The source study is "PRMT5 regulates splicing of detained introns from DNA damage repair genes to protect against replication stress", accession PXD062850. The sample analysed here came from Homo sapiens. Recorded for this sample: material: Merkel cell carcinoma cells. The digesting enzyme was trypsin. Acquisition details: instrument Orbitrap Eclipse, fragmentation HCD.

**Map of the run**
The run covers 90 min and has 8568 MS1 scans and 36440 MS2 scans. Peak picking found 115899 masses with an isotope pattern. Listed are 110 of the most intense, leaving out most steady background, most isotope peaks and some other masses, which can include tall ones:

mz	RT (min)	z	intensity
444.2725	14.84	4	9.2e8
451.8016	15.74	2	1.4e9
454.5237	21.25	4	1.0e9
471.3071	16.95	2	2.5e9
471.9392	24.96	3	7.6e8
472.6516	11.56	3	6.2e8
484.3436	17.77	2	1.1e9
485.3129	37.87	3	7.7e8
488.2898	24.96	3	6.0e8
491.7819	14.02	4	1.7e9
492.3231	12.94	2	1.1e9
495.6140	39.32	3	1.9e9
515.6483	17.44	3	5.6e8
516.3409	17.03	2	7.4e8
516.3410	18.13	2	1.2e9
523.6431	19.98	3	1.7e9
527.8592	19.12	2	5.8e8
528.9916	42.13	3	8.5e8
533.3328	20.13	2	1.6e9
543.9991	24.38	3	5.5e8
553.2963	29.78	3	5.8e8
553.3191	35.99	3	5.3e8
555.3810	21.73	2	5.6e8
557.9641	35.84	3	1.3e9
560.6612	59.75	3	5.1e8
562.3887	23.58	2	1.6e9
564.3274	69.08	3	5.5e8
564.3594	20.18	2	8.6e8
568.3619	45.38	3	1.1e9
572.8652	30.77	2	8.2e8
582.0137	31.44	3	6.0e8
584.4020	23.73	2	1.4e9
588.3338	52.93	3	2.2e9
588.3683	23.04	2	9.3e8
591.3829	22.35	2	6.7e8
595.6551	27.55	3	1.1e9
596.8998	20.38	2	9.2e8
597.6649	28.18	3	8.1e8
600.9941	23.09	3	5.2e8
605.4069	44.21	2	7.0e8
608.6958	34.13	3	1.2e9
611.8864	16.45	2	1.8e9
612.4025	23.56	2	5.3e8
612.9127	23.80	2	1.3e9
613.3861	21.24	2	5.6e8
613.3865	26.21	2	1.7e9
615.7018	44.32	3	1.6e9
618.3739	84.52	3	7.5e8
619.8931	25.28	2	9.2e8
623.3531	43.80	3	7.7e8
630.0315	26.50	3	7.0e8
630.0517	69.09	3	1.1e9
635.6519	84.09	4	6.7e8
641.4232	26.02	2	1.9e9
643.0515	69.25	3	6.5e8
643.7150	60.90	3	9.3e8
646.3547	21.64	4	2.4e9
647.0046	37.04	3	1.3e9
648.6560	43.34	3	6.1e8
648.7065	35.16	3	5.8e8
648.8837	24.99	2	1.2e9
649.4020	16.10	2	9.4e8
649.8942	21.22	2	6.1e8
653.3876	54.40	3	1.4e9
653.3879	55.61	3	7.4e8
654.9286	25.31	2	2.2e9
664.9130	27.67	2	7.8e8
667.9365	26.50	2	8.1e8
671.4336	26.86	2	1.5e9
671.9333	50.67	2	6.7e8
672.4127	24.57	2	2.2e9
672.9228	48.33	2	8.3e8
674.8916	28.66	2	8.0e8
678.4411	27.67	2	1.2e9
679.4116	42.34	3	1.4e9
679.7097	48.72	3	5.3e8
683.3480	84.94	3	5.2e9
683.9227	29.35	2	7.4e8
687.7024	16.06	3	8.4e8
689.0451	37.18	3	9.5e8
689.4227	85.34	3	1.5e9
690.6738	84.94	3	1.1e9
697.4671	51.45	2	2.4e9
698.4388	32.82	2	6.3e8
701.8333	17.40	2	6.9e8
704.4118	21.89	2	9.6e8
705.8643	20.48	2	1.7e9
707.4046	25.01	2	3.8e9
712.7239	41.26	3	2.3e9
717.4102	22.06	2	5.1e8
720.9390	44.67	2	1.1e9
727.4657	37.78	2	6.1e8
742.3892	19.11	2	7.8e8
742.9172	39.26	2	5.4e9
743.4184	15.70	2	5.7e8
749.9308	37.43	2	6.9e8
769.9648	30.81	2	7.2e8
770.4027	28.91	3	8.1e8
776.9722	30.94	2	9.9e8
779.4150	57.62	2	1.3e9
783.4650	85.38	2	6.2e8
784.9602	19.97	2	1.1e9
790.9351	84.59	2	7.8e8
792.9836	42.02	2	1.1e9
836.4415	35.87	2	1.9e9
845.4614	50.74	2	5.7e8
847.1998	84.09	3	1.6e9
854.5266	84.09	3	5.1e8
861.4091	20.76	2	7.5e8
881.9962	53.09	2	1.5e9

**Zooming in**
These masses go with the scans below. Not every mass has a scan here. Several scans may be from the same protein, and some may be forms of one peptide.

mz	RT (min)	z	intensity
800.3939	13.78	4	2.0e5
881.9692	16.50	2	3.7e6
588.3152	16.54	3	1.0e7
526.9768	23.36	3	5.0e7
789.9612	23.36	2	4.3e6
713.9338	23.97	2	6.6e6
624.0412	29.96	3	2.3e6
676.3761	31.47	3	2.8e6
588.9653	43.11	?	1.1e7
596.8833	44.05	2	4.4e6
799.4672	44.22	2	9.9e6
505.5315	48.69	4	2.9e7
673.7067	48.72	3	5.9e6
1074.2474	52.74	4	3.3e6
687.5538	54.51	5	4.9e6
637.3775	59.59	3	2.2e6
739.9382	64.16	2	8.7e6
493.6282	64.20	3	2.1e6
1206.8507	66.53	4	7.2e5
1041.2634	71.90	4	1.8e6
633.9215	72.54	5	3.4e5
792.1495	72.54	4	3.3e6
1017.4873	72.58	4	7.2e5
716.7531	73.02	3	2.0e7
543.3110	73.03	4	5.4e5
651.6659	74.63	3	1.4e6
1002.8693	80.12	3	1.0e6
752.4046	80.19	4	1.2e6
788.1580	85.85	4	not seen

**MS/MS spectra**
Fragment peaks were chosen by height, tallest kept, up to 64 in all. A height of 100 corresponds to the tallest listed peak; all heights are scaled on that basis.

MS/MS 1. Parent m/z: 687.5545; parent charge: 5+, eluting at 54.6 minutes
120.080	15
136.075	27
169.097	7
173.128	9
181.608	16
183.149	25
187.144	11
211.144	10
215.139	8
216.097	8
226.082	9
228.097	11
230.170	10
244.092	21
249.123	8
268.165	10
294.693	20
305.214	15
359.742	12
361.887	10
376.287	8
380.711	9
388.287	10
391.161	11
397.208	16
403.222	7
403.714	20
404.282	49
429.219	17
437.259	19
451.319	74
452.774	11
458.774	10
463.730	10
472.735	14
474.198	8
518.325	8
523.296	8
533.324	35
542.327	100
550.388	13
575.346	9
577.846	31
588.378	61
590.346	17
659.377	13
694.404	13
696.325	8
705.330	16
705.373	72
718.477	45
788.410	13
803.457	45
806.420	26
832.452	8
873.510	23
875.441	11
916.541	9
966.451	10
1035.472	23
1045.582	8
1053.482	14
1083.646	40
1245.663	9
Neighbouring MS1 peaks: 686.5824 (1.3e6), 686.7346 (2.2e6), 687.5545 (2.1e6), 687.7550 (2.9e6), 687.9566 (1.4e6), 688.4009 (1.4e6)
Best match: (+304.21)-VEGDTC(+57.02)SLNEFTITGSTYAPIGEVHK(+304.21) (near certain)
Protein: Sarcoplasmic/endoplasmic reticulum calcium ATPase 2 (ATP2A2, P16615)
Assigned peaks: 451.319 -> y1 | 588.378 -> y2 | 294.693 -> y2++ | 873.510 -> y5 | 437.259 -> y5++ | 1083.646 -> y7 | 542.327 -> y7++ | 361.887 -> y7+++ | 577.846 -> y8++ | 659.377 -> y9++ | 832.452 -> y13++ | 404.282 -> b1 | 533.324 -> b2 | 590.346 -> b3 | 705.373 -> b4 | 806.420 -> b5 | 966.451 -> b6 | 1053.482 -> b7 | 788.410 -> b5-H2O | 1035.472 -> b7-H2O | 376.287 -> a1 | 169.097 -> int. AP | 183.149 -> int. PI-CO | 187.144 -> int. TI-CO | 211.144 -> int. PI | 215.139 -> int. TI | 216.097 -> int. NE-CO | 226.082 -> int. NE-H2O | 244.092 -> int. NE | 249.123 -> int. FT | 268.165 -> int. PIG | 391.161 -> int. NEF | 397.208 -> int. PIGE | 120.080 -> imm F | 136.075 -> imm Y | 305.214 -> cleaved tag

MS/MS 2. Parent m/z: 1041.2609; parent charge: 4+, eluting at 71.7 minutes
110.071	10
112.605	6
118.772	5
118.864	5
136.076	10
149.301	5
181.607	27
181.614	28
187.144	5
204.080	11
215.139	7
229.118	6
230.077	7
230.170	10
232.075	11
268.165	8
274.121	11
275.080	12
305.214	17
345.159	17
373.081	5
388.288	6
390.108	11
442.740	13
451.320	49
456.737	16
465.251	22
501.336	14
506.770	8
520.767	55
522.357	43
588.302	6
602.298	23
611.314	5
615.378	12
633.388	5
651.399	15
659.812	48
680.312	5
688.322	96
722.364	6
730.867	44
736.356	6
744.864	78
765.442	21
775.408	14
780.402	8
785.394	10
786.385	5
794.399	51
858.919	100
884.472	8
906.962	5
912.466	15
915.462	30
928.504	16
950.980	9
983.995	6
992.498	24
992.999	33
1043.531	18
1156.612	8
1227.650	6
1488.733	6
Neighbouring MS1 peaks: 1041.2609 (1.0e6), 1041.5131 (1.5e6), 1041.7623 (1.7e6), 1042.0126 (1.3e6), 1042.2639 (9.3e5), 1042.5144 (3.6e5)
Best match: (+304.21)-PVNC(+57.02)HQYDGLVELATIC(+57.02)ALC(+57.02)NDSALDYNEAK(+304.21) (near certain)
Protein: Sarcoplasmic/endoplasmic reticulum calcium ATPase 2 (ATP2A2, P16615)
Assigned peaks: 451.320 -> y1 | 522.357 -> y2 | 651.399 -> y3 | 765.442 -> y4 | 928.504 -> y5 | 1043.531 -> y6 | 1156.612 -> y7 | 1227.650 -> y8 | 501.336 -> b2 | 615.378 -> b3 | 775.408 -> b4 | 912.466 -> b5 | 456.737 -> b5++ | 520.767 -> b6++ | 602.298 -> b7++ | 659.812 -> b8++ | 688.322 -> b9++ | 1488.733 -> b10 | 744.864 -> b10++ | 794.399 -> b11++ | 858.919 -> b12++ | 915.462 -> b13++ | 950.980 -> b14++ | 633.388 -> y3-H2O | 736.356 -> b10-NH3++ | 785.394 -> b11-H2O++ | 992.498 -> b15-H2O++ | 992.999 -> b15-NH3++ | 884.472 -> a5 | 187.144 -> int. TI-CO | 204.080 -> int. C(+57.02)A-CO | 215.139 -> int. TI | 229.118 -> int. VE | 230.077 -> int. ND | 232.075 -> int. C(+57.02)A | 274.121 -> int. IC(+57.02) | 275.080 -> int. NC(+57.02) | 345.159 -> int. IC(+57.02)A | 390.108 -> int. C(+57.02)ND | 110.071 -> imm H | 136.076 -> imm Y | 305.214 -> cleaved tag

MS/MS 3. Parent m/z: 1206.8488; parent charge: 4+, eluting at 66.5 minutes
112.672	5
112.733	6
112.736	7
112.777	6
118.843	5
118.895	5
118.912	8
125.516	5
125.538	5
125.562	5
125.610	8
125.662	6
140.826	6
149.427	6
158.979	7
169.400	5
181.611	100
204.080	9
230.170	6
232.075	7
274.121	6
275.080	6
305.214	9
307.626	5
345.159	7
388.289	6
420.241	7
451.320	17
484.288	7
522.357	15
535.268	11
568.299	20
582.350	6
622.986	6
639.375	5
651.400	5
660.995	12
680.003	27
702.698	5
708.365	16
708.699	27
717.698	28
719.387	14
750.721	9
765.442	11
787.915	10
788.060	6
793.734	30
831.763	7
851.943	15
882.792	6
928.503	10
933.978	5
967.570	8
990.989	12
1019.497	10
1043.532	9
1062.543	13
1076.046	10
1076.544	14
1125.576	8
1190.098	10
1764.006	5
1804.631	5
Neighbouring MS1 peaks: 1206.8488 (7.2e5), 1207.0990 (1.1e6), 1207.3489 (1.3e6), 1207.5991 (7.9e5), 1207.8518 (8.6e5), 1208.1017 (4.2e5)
Relative to scan 2, the neutral mass is about 662.35 Da heavier. Recurring here: scan 2's y1, y2, y3, y4, y5 and y6. Moved by the same mass, divided by the ion's charge: scan 2's b5++ to 787.915 (b8++ here), b6++ to 851.943 (b9++ here), b8++ to 990.989 (b11++ here), b9++ to 1019.497 (b12++ here), b10++ to 1076.046 (b13++ here).
Best match: (+304.21)-DDK(+304.21)PVNC(+57.02)HQYDGLVELATIC(+57.02)ALC(+57.02)NDSALDYNEAK(+304.21) (near certain)
Protein: Sarcoplasmic/endoplasmic reticulum calcium ATPase 2 (ATP2A2, P16615)
Assigned peaks: 451.320 -> y1 | 522.357 -> y2 | 651.400 -> y3 | 765.442 -> y4 | 928.503 -> y5 | 1043.532 -> y6 | 420.241 -> b1 | 535.268 -> b2 | 967.570 -> b3 | 484.288 -> b3++ | 582.350 -> b5++ | 639.375 -> b6++ | 719.387 -> b7++ | 787.915 -> b8++ | 851.943 -> b9++ | 568.299 -> b9+++ | 990.989 -> b11++ | 660.995 -> b11+++ | 1019.497 -> b12++ | 680.003 -> b12+++ | 1076.046 -> b13++ | 717.698 -> b13+++ | 1125.576 -> b14++ | 750.721 -> b14+++ | 1190.098 -> b15++ | 793.734 -> b15+++ | 204.080 -> int. C(+57.02)A-CO | 232.075 -> int. C(+57.02)A | 274.121 -> int. IC(+57.02) | 275.080 -> int. NC(+57.02) | 345.159 -> int. IC(+57.02)A | 305.214 -> cleaved tag | 1076.544 -> b13++ 13C

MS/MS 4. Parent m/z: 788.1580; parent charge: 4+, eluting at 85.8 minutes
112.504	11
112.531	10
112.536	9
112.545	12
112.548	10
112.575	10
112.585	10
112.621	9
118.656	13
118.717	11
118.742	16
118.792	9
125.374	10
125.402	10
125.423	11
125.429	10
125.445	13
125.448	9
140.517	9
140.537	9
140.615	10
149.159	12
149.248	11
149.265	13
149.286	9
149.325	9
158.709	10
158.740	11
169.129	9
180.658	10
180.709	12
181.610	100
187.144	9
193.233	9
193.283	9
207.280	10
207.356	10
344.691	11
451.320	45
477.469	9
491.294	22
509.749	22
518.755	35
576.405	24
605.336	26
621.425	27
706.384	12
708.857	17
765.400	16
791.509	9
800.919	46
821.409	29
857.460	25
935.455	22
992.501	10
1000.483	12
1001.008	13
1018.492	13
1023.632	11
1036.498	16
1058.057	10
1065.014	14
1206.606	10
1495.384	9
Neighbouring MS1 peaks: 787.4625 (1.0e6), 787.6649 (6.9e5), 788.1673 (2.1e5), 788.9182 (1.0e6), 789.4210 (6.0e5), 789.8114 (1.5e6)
Best match: (+304.21)-WNTDNTLGTEIAIEDQIC(+57.02)QGLK(+304.21) with a sodium ion in place of a proton (+21.982 Da); the site is not settled (very likely)
Protein: Non-selective voltage-gated ion channel VDAC2 (VDAC2, P45880)
Assigned peaks: 451.320 -> y1 | 621.425 -> y3 | 708.857 -> y9++ | 765.400 -> y10++ | 800.919 -> y11++ | 857.460 -> y12++ | 1001.008 -> y15++ | 491.294 -> b1 | 605.336 -> b2 | 706.384 -> b3 | 821.409 -> b4 | 935.455 -> b5 | 1036.498 -> b6 | 1206.606 -> b8 | 992.501 -> y15-NH3++ | 1018.492 -> b6-H2O

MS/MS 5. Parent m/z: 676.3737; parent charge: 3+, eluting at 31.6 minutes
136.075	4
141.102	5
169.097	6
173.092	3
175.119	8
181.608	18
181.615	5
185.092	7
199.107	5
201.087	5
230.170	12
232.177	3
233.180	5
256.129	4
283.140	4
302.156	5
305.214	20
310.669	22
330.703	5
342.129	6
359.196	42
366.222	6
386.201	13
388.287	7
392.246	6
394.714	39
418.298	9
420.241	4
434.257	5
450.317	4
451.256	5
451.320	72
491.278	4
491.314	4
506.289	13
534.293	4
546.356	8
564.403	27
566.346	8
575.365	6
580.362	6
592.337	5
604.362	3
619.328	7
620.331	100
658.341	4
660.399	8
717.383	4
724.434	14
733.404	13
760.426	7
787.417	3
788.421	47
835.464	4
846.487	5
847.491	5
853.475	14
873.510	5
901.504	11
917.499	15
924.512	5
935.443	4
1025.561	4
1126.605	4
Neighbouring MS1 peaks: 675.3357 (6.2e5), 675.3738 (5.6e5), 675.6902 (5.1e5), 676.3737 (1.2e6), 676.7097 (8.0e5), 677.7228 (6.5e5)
Best match: (+304.21)-SNNPAITTAEC(+57.02)LK(+304.21) (near certain)
Protein: Paraneoplastic antigen Ma1 (PNMA1, Q8ND90)
Assigned peaks: 451.320 -> y1 | 564.403 -> y2 | 724.434 -> y3 | 853.475 -> y4 | 924.512 -> y5 | 1025.561 -> y6 | 1126.605 -> y7 | 392.246 -> b1 | 506.289 -> b2 | 620.331 -> b3 | 717.383 -> b4 | 788.421 -> b5 | 901.504 -> b6 | 835.464 -> y4-H2O | 592.337 -> a3 | 760.426 -> a5 | 873.510 -> a6 | 141.102 -> int. PA-CO | 169.097 -> int. PA | 173.092 -> int. TA | 201.087 -> int. AE | 283.140 -> int. NPA | 305.214 -> cleaved tag

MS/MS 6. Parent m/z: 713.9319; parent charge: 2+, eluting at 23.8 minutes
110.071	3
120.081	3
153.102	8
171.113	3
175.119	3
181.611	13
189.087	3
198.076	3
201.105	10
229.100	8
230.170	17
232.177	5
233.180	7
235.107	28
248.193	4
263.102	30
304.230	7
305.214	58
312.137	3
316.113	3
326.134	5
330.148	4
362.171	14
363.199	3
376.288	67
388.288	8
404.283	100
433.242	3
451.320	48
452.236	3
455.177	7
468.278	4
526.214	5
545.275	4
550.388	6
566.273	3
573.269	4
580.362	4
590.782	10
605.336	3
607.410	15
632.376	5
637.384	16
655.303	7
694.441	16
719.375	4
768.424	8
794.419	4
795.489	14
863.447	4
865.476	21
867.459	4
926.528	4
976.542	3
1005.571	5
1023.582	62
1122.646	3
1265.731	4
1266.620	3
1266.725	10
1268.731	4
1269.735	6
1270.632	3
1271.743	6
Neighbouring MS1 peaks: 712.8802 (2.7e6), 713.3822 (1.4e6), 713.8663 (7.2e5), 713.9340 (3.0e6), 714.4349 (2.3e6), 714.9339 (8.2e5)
Best match: (+304.21)-VPMTSGVK(+304.21) (near certain)
Protein: Sarcoplasmic/endoplasmic reticulum calcium ATPase 2 (ATP2A2, P16615)
Assigned peaks: 451.320 -> y1 | 550.388 -> y2 | 607.410 -> y3 | 694.441 -> y4 | 795.489 -> y5 | 926.528 -> y6 | 1023.582 -> y7 | 404.283 -> b1 | 632.376 -> b3 | 976.542 -> b7 | 1005.571 -> y7-H2O | 376.288 -> a1 | 189.087 -> int. TS | 201.105 -> int. PM-CO | 229.100 -> int. PM | 312.137 -> int. PMT-H2O | 330.148 -> int. PMT | 573.269 -> int. PMTSGV | 305.214 -> cleaved tag

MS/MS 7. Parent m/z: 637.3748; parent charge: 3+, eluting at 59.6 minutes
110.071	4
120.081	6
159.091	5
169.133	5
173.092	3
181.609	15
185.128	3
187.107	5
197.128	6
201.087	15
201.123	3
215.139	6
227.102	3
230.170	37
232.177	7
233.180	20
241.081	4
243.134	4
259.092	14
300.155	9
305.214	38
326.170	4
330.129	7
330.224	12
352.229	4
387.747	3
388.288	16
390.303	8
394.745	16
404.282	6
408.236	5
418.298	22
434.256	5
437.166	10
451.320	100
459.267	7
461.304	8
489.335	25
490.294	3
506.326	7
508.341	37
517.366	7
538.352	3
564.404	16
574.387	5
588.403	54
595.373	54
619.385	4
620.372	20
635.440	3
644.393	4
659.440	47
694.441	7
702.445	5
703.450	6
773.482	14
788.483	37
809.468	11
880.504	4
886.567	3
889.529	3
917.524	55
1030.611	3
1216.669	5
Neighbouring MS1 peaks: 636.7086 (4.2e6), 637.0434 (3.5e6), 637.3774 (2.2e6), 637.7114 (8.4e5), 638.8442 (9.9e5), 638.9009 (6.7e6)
Best match: (+304.21)-LAVAEELADVSGK(+304.21) (near certain)
Protein: Retinol dehydrogenase 13 (RDH13, Q8NBN7)
Assigned peaks: 451.320 -> y1 | 508.341 -> y2 | 595.373 -> y3 | 694.441 -> y4 | 809.468 -> y5 | 880.504 -> y6 | 418.298 -> b1 | 489.335 -> b2 | 588.403 -> b3 | 659.440 -> b4 | 788.483 -> b5 | 917.524 -> b6 | 1030.611 -> b7 | 1216.669 -> b9 | 390.303 -> a1 | 889.529 -> a6 | 173.092 -> int. AE-CO | 185.128 -> int. LA | 187.107 -> int. VS | 201.087 -> int. AE | 215.139 -> int. EL-CO | 241.081 -> int. EE-H2O | 243.134 -> int. EL | 259.092 -> int. EE | 300.155 -> int. VAE | 330.129 -> int. AEE | 305.214 -> cleaved tag

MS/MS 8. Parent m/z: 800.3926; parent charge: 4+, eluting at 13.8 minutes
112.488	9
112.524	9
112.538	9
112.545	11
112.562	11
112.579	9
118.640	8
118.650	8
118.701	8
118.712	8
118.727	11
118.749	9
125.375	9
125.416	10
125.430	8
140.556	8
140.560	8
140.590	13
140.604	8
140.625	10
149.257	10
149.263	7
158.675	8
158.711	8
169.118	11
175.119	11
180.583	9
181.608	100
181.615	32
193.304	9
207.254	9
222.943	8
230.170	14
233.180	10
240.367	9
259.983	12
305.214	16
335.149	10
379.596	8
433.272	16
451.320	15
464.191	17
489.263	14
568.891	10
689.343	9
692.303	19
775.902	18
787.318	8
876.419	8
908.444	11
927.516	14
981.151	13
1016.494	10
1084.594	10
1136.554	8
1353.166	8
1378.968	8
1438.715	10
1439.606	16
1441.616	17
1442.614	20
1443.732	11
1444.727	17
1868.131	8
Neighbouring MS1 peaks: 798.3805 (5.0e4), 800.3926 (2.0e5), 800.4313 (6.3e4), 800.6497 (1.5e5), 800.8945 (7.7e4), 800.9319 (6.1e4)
Best match: not identified

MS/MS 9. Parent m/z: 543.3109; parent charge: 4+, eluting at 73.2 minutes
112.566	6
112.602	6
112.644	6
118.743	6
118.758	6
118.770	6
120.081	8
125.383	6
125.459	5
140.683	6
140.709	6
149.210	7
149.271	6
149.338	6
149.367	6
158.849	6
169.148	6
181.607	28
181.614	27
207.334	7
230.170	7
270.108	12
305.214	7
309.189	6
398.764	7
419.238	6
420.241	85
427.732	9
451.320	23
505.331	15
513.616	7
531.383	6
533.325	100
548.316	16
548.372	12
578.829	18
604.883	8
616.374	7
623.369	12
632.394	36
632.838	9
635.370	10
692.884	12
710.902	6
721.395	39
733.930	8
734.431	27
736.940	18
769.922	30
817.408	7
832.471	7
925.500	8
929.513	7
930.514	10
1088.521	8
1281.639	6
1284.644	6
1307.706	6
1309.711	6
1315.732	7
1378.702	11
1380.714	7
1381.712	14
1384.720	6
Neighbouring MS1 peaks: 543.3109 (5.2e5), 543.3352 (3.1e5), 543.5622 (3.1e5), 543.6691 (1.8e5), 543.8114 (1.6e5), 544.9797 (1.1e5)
Best match: (+304.21)-DIVPGDIVEIAVGDK(+304.21) and a sodium ion in place of a proton (+21.982 Da), position not fixed by the fragments (very likely)
Protein: Sarcoplasmic/endoplasmic reticulum calcium ATPase 2 (ATP2A2, P16615)
Assigned peaks: 451.320 -> y1 | 623.369 -> y3 | 578.829 -> y8++ | 635.370 -> y9++ | 692.884 -> y10++ | 721.395 -> y11++ | 769.922 -> y12++ | 420.241 -> b1 | 533.325 -> b2 | 632.394 -> b3 | 505.331 -> a2 | 270.108 -> int. PGD | 305.214 -> cleaved tag

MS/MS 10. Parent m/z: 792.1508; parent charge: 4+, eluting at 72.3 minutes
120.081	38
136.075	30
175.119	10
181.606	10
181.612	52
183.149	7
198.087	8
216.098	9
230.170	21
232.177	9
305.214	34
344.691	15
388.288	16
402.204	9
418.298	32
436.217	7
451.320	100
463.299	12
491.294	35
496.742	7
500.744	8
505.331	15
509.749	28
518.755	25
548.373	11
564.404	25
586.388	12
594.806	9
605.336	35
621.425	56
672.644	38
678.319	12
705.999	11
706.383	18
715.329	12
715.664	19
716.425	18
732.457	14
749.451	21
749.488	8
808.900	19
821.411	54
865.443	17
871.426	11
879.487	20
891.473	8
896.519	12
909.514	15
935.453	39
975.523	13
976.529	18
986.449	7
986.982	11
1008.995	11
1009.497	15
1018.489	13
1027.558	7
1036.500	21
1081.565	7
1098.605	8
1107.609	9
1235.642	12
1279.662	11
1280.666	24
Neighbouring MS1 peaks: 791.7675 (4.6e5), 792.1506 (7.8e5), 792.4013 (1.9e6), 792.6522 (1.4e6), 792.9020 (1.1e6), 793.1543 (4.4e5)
Against scan 4, this peptide measures about 15.97 Da heavier. Recurring here: that scan's b1, b2, b3, b4, b5, b6, y1 and y3. Moved by the same mass, divided by the ion's charge: that scan's y11++ to 808.900, y12++ to 865.443, y15++ to 1008.995.
Best match: (+304.21)-WNTDNTLGTEIAIEDQIC(+57.02)QGLK(+304.21), carrying a potassium ion in place of a proton (+37.956 Da) at an undetermined site (very likely)
Protein: Non-selective voltage-gated ion channel VDAC2 (VDAC2, P45880)
Assigned peaks: 451.320 -> y1 | 564.404 -> y2 | 621.425 -> y3 | 749.488 -> y4 | 909.514 -> y5 | 808.900 -> y11++ | 865.443 -> y12++ | 1008.995 -> y15++ | 491.294 -> b1 | 605.336 -> b2 | 706.383 -> b3 | 821.411 -> b4 | 935.453 -> b5 | 1036.500 -> b6 | 732.457 -> y4-NH3 | 1018.489 -> b6-H2O | 463.299 -> a1 | 305.214 -> cleaved tag | 1009.497 -> y15++ 13C

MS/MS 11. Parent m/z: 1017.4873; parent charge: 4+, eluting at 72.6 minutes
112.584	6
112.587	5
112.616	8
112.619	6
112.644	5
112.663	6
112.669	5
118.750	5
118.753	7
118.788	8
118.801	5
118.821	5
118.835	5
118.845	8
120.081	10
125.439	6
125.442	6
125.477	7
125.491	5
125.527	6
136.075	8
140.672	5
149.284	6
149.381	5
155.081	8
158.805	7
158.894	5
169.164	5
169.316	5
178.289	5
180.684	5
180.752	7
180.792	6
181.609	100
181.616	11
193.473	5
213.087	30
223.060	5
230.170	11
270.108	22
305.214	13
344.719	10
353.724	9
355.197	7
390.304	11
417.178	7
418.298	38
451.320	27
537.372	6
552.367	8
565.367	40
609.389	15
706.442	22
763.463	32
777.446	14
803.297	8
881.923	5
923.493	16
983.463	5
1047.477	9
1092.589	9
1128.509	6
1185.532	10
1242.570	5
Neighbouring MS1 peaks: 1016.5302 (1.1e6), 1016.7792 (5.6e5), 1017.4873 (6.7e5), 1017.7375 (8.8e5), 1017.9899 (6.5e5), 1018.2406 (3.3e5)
Best match: unidentified

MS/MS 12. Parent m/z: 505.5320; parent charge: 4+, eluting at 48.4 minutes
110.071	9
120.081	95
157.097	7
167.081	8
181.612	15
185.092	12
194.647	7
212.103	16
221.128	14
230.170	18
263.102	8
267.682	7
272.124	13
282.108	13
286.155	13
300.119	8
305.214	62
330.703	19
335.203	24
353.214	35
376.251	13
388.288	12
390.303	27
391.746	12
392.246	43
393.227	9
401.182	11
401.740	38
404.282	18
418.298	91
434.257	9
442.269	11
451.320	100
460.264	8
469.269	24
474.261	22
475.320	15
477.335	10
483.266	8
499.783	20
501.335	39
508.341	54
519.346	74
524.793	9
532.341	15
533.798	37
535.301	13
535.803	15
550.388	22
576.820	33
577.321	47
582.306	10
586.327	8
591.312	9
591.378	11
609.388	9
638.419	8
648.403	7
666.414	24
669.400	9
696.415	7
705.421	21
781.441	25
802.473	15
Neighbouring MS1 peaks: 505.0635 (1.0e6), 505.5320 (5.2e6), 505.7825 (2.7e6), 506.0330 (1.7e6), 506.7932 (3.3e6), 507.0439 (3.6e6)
Best match: (+304.21)-LTFDTTFSPNT(-18.01)GK(+304.21) (likely)
Protein: Non-selective voltage-gated ion channel VDAC2 (VDAC2, P45880), if the peptide is right
Assigned peaks: 451.320 -> y1 | 508.341 -> y2 | 591.378 -> y3 | 705.421 -> y4 | 353.214 -> y4++ | 802.473 -> y5 | 401.740 -> y5++ | 418.298 -> b1 | 519.346 -> b2 | 666.414 -> b3 | 781.441 -> b4 | 393.227 -> y5-NH3++ | 501.335 -> b2-H2O | 648.403 -> b3-H2O | 390.303 -> a1 | 638.419 -> a3 | 157.097 -> int. SP-CO | 167.081 -> int. SP-H2O | 185.092 -> int. SP | 212.103 -> int. PN | 263.102 -> int. FD | 120.081 -> imm F | 305.214 -> cleaved tag

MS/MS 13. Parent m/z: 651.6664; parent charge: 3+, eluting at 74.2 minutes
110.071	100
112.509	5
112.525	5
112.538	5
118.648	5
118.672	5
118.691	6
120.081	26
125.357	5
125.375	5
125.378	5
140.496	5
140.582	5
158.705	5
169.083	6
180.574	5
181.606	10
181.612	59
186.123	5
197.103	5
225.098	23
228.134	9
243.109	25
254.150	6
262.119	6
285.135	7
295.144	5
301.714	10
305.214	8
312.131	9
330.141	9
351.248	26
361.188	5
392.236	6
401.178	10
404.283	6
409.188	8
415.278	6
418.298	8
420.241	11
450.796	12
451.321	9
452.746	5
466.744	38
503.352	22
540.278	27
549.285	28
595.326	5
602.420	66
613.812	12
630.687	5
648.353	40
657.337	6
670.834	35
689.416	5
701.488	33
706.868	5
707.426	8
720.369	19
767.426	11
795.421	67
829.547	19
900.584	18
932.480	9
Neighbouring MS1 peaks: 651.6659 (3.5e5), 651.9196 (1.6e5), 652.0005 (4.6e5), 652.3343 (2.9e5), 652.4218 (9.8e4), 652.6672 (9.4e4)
Best match: (+304.21)-DEVFHFFNVLASHS (near certain)
Protein: E2F-associated phosphoprotein (EAPP, Q56P03)
Assigned peaks: 243.109 -> y2 | 330.141 -> y3 | 401.178 -> y4 | 420.241 -> b1 | 549.285 -> b2 | 648.353 -> b3 | 795.421 -> b4 | 932.480 -> b5 | 466.744 -> b5++ | 540.278 -> b6++ | 613.812 -> b7++ | 670.834 -> b8++ | 720.369 -> b9++ | 225.098 -> y2-H2O | 312.131 -> y3-H2O | 595.326 -> y6-H2O | 767.426 -> a4 | 262.119 -> int. FN | 285.135 -> int. FH | 295.144 -> int. FF | 361.188 -> int. FNV | 409.188 -> int. FFN | 110.071 -> imm H | 120.081 -> imm F | 305.214 -> cleaved tag

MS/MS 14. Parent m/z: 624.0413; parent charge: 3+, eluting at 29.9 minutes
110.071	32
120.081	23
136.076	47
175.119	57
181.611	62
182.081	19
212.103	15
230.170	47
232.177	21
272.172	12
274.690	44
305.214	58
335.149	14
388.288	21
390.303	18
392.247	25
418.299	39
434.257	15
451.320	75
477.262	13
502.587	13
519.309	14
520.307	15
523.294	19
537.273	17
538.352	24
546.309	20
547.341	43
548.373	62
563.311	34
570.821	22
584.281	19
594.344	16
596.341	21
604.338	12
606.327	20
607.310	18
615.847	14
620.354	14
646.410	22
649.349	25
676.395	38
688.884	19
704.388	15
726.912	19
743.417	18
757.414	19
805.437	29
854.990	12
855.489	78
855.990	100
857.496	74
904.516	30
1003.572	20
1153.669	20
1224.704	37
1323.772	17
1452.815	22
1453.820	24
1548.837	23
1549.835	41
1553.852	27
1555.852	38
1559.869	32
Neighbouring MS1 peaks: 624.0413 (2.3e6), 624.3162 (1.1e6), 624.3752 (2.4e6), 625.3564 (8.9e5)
Best match: (+304.21)-IEVASSVK(+304.21)LC(+57.02)R (near certain)
Protein: Sarcoplasmic/endoplasmic reticulum calcium ATPase 2 (ATP2A2, P16615)
Assigned peaks: 175.119 -> y1 | 335.149 -> y2 | 1153.669 -> y7 | 1224.704 -> y8 | 1323.772 -> y9 | 1452.815 -> y10 | 726.912 -> y10++ | 418.299 -> b1 | 547.341 -> b2 | 646.410 -> b3 | 604.338 -> y8-NH3++ | 390.303 -> a1 | 305.214 -> cleaved tag | 1453.820 -> y10 13C

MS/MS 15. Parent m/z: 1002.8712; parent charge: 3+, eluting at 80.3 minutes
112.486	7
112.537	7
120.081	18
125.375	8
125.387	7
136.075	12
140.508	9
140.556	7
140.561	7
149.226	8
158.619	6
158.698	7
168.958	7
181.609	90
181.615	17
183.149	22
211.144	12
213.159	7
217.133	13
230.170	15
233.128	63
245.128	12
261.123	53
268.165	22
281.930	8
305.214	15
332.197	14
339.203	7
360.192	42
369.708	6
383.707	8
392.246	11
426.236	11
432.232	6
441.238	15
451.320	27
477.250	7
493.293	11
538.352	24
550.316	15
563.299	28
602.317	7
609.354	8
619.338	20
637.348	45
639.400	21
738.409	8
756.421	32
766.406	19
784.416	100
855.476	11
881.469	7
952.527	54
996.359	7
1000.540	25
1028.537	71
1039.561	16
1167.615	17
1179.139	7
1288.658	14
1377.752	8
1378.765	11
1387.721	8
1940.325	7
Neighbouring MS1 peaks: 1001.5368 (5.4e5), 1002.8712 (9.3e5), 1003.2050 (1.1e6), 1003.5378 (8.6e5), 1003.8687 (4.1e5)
Best match: (+304.21)-STGSFPFPYVLEPLGASPSETSK(+304.21) (near certain)
Protein: Sal-like protein 2 (SALL2, Q9Y467)
Assigned peaks: 451.320 -> y1 | 538.352 -> y2 | 639.400 -> y3 | 855.476 -> y5 | 952.527 -> y6 | 1039.561 -> y7 | 1167.615 -> y9 | 1377.752 -> y11 | 392.246 -> b1 | 493.293 -> b2 | 550.316 -> b3 | 637.348 -> b4 | 784.416 -> b5 | 881.469 -> b6 | 1028.537 -> b7 | 1288.658 -> b9 | 1387.721 -> b10 | 619.338 -> b4-H2O | 766.406 -> b5-H2O | 609.354 -> a4 | 756.421 -> a5 | 1000.540 -> a7 | 183.149 -> int. PL-CO | 211.144 -> int. PL | 213.159 -> int. VL | 217.133 -> int. FP-CO | 233.128 -> int. PY-CO | 245.128 -> int. FP | 261.123 -> int. PY | 268.165 -> int. PLG | 339.203 -> int. PLGA | 360.192 -> int. PYV | 426.236 -> int. PLGAS | 602.317 -> int. PYVLE | 120.081 -> imm F | 136.075 -> imm Y | 305.214 -> cleaved tag | 1378.765 -> y11 13C

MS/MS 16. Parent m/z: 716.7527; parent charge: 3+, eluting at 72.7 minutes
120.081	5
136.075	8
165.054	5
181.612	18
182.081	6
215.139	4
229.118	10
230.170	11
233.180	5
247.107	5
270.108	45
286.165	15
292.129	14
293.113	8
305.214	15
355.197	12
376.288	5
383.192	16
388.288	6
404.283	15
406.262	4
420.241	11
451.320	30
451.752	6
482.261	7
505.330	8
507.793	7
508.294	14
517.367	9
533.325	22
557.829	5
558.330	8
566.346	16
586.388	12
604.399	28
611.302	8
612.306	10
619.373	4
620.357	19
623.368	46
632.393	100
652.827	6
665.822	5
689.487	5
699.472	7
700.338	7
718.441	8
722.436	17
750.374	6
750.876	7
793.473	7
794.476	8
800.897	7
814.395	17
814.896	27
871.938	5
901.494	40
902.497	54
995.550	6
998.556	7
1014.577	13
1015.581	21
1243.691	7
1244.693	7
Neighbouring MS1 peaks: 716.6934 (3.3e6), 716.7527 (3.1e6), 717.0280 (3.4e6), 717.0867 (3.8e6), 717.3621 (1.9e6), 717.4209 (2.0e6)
Compared with scan 9, the neutral mass is about 21.98 Da lighter. The peaks in common include scan 9's b1, b2, b3, y1 and y3.
Best match: (+304.21)-DIVPGDIVEIAVGDK(+304.21) (near certain)
Protein: Sarcoplasmic/endoplasmic reticulum calcium ATPase 2 (ATP2A2, P16615)
Assigned peaks: 451.320 -> y1 | 566.346 -> y2 | 623.368 -> y3 | 722.436 -> y4 | 793.473 -> y5 | 420.241 -> b1 | 533.325 -> b2 | 632.393 -> b3 | 901.494 -> b6 | 1014.577 -> b7 | 505.330 -> a2 | 604.399 -> a3 | 270.108 -> int. PGD | 383.192 -> int. PGDI | 482.261 -> int. PGDIV | 611.302 -> int. PGDIVE | 305.214 -> cleaved tag

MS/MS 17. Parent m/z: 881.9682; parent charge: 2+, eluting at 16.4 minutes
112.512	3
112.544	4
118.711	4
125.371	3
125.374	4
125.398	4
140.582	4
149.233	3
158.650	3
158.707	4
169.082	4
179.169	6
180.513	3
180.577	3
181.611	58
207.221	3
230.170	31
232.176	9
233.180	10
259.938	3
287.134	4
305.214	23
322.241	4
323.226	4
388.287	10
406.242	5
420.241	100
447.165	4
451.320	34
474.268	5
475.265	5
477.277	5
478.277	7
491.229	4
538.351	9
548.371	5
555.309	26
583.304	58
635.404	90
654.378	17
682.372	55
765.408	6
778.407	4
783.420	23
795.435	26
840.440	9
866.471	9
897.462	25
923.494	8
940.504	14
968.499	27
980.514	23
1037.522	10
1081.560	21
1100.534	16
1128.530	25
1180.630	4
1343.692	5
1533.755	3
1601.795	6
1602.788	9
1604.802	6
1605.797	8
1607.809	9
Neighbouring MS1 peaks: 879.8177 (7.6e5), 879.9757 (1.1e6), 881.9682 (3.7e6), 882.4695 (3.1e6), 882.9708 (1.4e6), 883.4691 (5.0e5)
Best match: (+304.21)-DYVTGGAC(+57.02)PSK(+304.21) (near certain)
Protein: Retinol dehydrogenase 13 (RDH13, Q8NBN7)
Assigned peaks: 451.320 -> y1 | 538.351 -> y2 | 635.404 -> y3 | 795.435 -> y4 | 866.471 -> y5 | 923.494 -> y6 | 980.514 -> y7 | 1081.560 -> y8 | 1180.630 -> y9 | 1343.692 -> y10 | 420.241 -> b1 | 583.304 -> b2 | 682.372 -> b3 | 783.420 -> b4 | 840.440 -> b5 | 897.462 -> b6 | 968.499 -> b7 | 1128.530 -> b8 | 778.407 -> y4-NH3 | 765.408 -> b4-H2O | 555.309 -> a2 | 654.378 -> a3 | 940.504 -> a7 | 1100.534 -> a8 | 287.134 -> int. TGGA | 305.214 -> cleaved tag

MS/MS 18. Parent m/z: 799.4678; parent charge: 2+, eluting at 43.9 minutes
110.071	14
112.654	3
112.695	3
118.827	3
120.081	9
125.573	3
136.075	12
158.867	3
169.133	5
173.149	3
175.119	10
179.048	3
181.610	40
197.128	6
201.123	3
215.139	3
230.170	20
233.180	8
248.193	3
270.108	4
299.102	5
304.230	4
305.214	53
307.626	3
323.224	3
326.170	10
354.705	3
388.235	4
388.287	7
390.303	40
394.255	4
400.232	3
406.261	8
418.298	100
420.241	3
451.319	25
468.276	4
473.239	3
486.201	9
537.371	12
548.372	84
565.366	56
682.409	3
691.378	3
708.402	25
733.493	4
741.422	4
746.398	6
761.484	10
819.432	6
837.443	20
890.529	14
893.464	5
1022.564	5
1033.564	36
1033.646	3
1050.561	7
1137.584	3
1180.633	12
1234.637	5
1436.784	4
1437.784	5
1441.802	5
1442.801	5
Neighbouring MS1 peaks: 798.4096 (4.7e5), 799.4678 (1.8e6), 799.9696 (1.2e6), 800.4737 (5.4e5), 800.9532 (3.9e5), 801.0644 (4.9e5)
Best match: (+304.21)-LFPVEC(+57.02)PK(+304.21) (near certain)
Protein: Peptidylprolyl isomerase domain and WD repeat-containing protein 1 (PPWD1, Q96BP3)
Assigned peaks: 451.319 -> y1 | 548.372 -> y2 | 708.402 -> y3 | 837.443 -> y4 | 1033.564 -> y6 | 1180.633 -> y7 | 418.298 -> b1 | 565.366 -> b2 | 761.484 -> b4 | 890.529 -> b5 | 1050.561 -> b6 | 691.378 -> y3-NH3 | 819.432 -> y4-H2O | 390.303 -> a1 | 537.371 -> a2 | 733.493 -> a4 | 1022.564 -> a6 | 169.133 -> int. PV-CO | 197.128 -> int. PV | 326.170 -> int. PVE | 473.239 -> int. FPVE | 486.201 -> int. PVEC(+57.02) | 120.081 -> imm F | 305.214 -> cleaved tag

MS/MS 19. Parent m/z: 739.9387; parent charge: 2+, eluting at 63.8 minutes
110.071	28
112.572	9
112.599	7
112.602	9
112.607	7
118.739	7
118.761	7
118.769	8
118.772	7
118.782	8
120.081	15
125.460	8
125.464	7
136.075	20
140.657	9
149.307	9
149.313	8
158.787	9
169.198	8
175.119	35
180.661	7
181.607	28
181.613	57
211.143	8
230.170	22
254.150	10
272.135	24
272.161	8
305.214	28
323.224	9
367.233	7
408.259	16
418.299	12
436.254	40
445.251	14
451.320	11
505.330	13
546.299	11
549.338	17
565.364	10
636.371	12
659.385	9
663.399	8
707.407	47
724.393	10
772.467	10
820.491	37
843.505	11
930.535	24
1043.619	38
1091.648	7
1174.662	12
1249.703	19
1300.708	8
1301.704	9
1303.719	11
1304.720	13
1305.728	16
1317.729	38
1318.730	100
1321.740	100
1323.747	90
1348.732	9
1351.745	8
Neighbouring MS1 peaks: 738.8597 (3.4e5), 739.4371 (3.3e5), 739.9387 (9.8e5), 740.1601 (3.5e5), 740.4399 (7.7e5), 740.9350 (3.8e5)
Best match: (+304.21)-MLSALLTGVNR (near certain)
Protein: CCAAT/enhancer-binding protein zeta (CEBPZ, Q03701)
Assigned peaks: 175.119 -> y1 | 445.251 -> y4 | 546.299 -> y5 | 659.385 -> y6 | 772.467 -> y7 | 843.505 -> y8 | 930.535 -> y9 | 1043.619 -> y10 | 436.254 -> b1 | 549.338 -> b2 | 636.371 -> b3 | 707.407 -> b4 | 820.491 -> b5 | 1091.648 -> b8 | 272.135 -> y2-NH3 | 408.259 -> a1 | 254.150 -> int. LSA-H2O | 272.161 -> int. LSA | 305.214 -> cleaved tag

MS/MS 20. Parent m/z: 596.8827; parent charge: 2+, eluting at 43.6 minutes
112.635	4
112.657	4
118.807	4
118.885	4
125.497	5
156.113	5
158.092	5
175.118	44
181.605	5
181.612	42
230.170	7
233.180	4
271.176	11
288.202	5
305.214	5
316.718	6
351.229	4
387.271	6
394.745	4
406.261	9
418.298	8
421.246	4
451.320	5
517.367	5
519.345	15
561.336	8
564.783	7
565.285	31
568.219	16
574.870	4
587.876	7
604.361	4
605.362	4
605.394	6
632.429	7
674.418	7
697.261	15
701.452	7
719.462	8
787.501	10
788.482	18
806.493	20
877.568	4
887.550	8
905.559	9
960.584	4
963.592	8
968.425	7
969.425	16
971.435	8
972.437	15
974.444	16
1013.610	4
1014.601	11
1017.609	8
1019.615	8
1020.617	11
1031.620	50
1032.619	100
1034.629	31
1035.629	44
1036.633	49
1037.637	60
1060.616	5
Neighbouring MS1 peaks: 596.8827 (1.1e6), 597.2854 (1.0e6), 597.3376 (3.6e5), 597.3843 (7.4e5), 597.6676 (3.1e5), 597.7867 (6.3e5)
Best match: (+304.21)-TLLSSVIR (near certain)
Protein: Ergosterol biosynthetic protein 28 homolog (ERG28, Q9UKR5)
Assigned peaks: 175.118 -> y1 | 288.202 -> y2 | 387.271 -> y3 | 561.336 -> y5 | 674.418 -> y6 | 787.501 -> y7 | 406.261 -> b1 | 519.345 -> b2 | 632.429 -> b3 | 719.462 -> b4 | 806.493 -> b5 | 905.559 -> b6 | 158.092 -> y1-NH3 | 271.176 -> y2-NH3 | 701.452 -> b4-H2O | 788.482 -> b5-H2O | 887.550 -> b6-H2O | 877.568 -> a6 | 587.876 -> prec-H2O++ | 305.214 -> cleaved tag

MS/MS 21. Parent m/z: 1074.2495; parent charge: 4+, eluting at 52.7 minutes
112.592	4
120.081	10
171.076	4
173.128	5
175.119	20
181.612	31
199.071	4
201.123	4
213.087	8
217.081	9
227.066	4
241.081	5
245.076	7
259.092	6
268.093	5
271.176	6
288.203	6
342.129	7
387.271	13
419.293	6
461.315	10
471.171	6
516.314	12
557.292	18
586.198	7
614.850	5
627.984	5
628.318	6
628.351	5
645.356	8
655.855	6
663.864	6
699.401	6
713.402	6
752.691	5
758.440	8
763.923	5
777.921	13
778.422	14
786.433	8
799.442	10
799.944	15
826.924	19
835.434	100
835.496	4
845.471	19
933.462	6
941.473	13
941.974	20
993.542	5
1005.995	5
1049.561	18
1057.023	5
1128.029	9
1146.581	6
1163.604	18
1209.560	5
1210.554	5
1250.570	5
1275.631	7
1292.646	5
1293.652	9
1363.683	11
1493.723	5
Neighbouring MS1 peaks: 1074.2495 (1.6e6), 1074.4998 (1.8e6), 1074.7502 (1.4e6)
Best match: (+304.21)-RPWRPEEAVEDPDEEDEDNTSEAENGFSLEEVLR via the M+1 peak (near certain)
Protein: CCAAT/enhancer-binding protein zeta (CEBPZ, Q03701)
Assigned peaks: 175.119 -> y1 | 288.203 -> y2 | 387.271 -> y3 | 516.314 -> y4 | 645.356 -> y5 | 758.440 -> y6 | 845.471 -> y7 | 1049.561 -> y9 | 1163.604 -> y10 | 1292.646 -> y11 | 1363.683 -> y12 | 461.315 -> b1 | 628.351 -> b7++ | 663.864 -> b8++ | 713.402 -> b9++ | 777.921 -> b10++ | 835.434 -> b11++ | 557.292 -> b11+++ | 941.473 -> b13++ | 627.984 -> b13+++ | 1005.995 -> b14++ | 1128.029 -> b16++ | 271.176 -> y2-NH3 | 1146.581 -> y10-NH3 | 1275.631 -> y11-NH3 | 826.924 -> b11-NH3++ | 173.128 -> int. SL-CO | 199.071 -> int. SE-H2O | 201.123 -> int. SL | 213.087 -> int. DP | 217.081 -> int. SE | 227.066 -> int. ED-H2O | 241.081 -> int. EE-H2O | 245.076 -> int. ED | 259.092 -> int. EE | 342.129 -> int. EDP | 471.171 -> int. PDEE | 586.198 -> int. PDEED | 120.081 -> imm F | 628.318 -> b13+++ 13C | 778.422 -> b10++ 13C | 941.974 -> b13++ 13C | 1293.652 -> y11 13C

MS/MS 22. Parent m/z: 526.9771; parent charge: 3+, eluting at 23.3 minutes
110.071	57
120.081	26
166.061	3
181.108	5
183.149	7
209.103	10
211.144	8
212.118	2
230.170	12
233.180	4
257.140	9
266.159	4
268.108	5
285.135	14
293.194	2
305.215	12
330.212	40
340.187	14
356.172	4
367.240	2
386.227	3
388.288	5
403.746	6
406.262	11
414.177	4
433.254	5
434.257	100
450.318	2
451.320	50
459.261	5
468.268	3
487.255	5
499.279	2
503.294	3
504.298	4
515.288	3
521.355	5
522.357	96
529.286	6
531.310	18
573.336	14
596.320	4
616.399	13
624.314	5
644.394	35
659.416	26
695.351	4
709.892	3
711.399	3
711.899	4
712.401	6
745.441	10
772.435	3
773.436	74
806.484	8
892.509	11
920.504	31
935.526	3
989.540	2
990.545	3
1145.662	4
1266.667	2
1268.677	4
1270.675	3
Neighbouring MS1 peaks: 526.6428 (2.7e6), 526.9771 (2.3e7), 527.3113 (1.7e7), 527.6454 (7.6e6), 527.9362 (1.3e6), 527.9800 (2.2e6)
Best match: (+304.21)-EPLEFHAK(+304.21) (near certain)
Protein: CCAAT/enhancer-binding protein zeta (CEBPZ, Q03701)
Assigned peaks: 451.320 -> y1 | 522.357 -> y2 | 659.416 -> y3 | 330.212 -> y3++ | 806.484 -> y4 | 403.746 -> y4++ | 935.526 -> y5 | 468.268 -> y5++ | 1145.662 -> y7 | 573.336 -> y7++ | 434.257 -> b1 | 531.310 -> b2 | 644.394 -> b3 | 773.436 -> b4 | 920.504 -> b5 | 529.286 -> b6++ | 459.261 -> y5-H2O++ | 406.262 -> a1 | 616.399 -> a3 | 745.441 -> a4 | 892.509 -> a5 | 181.108 -> int. HA-CO | 183.149 -> int. PL-CO | 209.103 -> int. HA | 211.144 -> int. PL | 257.140 -> int. FH-CO | 285.135 -> int. FH | 340.187 -> int. PLE | 356.172 -> int. FHA | 414.177 -> int. EFH | 487.255 -> int. PLEF | 624.314 -> int. PLEFH | 695.351 -> int. PLEFHA | 110.071 -> imm H | 120.081 -> imm F | 305.215 -> cleaved tag

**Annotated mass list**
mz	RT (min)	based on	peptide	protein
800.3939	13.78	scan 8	unlabelled	-
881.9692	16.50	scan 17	(+304.21)-DYVTGGAC(+57.02)PSK(+304.21)	RDH13
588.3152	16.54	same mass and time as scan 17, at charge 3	(+304.21)-DYVTGGAC(+57.02)PSK(+304.21)	RDH13
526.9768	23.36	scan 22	(+304.21)-EPLEFHAK(+304.21)	CEBPZ
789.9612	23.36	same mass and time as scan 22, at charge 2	(+304.21)-EPLEFHAK(+304.21)	CEBPZ
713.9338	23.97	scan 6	(+304.21)-VPMTSGVK(+304.21)	ATP2A2
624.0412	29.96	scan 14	(+304.21)-IEVASSVK(+304.21)LC(+57.02)R	ATP2A2
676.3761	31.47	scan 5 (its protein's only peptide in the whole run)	(+304.21)-SNNPAITTAEC(+57.02)LK(+304.21)	PNMA1 (rests on one peptide)
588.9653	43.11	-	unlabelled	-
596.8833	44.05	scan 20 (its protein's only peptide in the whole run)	(+304.21)-TLLSSVIR	ERG28 (rests on one peptide)
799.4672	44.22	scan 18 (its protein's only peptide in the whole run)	(+304.21)-LFPVEC(+57.02)PK(+304.21)	PPWD1 (rests on one peptide)
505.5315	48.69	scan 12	(+304.21)-LTFDTTFSPNT(-18.01)GK(+304.21) (uncertain)	VDAC2, if the peptide is right
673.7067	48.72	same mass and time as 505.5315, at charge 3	(+304.21)-LTFDTTFSPNT(-18.01)GK(+304.21) (uncertain)	VDAC2, if the peptide is right
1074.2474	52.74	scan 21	(+304.21)-RPWRPEEAVEDPDEEDEDNTSEAENGFSLEEVLR via the M+1 peak	CEBPZ
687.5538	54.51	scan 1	(+304.21)-VEGDTC(+57.02)SLNEFTITGSTYAPIGEVHK(+304.21)	ATP2A2
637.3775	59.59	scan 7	(+304.21)-LAVAEELADVSGK(+304.21)	RDH13
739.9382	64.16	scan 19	(+304.21)-MLSALLTGVNR	CEBPZ
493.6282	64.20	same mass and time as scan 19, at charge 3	(+304.21)-MLSALLTGVNR	CEBPZ
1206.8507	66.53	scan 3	(+304.21)-DDK(+304.21)PVNC(+57.02)HQYDGLVELATIC(+57.02)ALC(+57.02)NDSALDYNEAK(+304.21)	ATP2A2
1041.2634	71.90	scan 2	(+304.21)-PVNC(+57.02)HQYDGLVELATIC(+57.02)ALC(+57.02)NDSALDYNEAK(+304.21)	ATP2A2
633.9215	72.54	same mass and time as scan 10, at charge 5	(+304.21)-WNTDNTLGTEIAIEDQIC(+57.02)QGLK(+304.21) plus a potassium ion in place of a proton (+37.956 Da), site not determined	VDAC2
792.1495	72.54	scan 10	(+304.21)-WNTDNTLGTEIAIEDQIC(+57.02)QGLK(+304.21) and a potassium ion in place of a proton (+37.956 Da), position not fixed by the fragments	VDAC2
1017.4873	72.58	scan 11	unlabelled	-
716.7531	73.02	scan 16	(+304.21)-DIVPGDIVEIAVGDK(+304.21)	ATP2A2
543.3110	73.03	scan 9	(+304.21)-DIVPGDIVEIAVGDK(+304.21) and a sodium ion in place of a proton (+21.982 Da), position not fixed by the fragments	ATP2A2
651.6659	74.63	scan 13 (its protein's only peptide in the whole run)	(+304.21)-DEVFHFFNVLASHS	EAPP (rests on one peptide)
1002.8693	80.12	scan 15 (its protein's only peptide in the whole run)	(+304.21)-STGSFPFPYVLEPLGASPSETSK(+304.21)	SALL2 (rests on one peptide)
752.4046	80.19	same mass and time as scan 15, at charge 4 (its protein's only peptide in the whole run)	(+304.21)-STGSFPFPYVLEPLGASPSETSK(+304.21)	SALL2 (rests on one peptide)
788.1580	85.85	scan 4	(+304.21)-WNTDNTLGTEIAIEDQIC(+57.02)QGLK(+304.21) with a sodium ion in place of a proton (+21.982 Da); the site is not settled	VDAC2

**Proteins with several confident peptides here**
- Scans 1, 2, 3, 6, 9, 14 and 16: 6 peptides of Sarcoplasmic/endoplasmic reticulum calcium ATPase 2 (ATP2A2, P16615). These scans cover residues 144-158, 372-431, 534-541 and 604-614 of its 1042 residues.
- Scans 7 and 17: 2 peptides of Retinol dehydrogenase 13 (RDH13, Q8NBN7). These scans cover residues 23-33 and 274-286 of its 331 residues.
- Scans 19, 21 and 22: 3 peptides of CCAAT/enhancer-binding protein zeta (CEBPZ, Q03701). These scans cover residues 6-47 and 482-492 of its 1054 residues.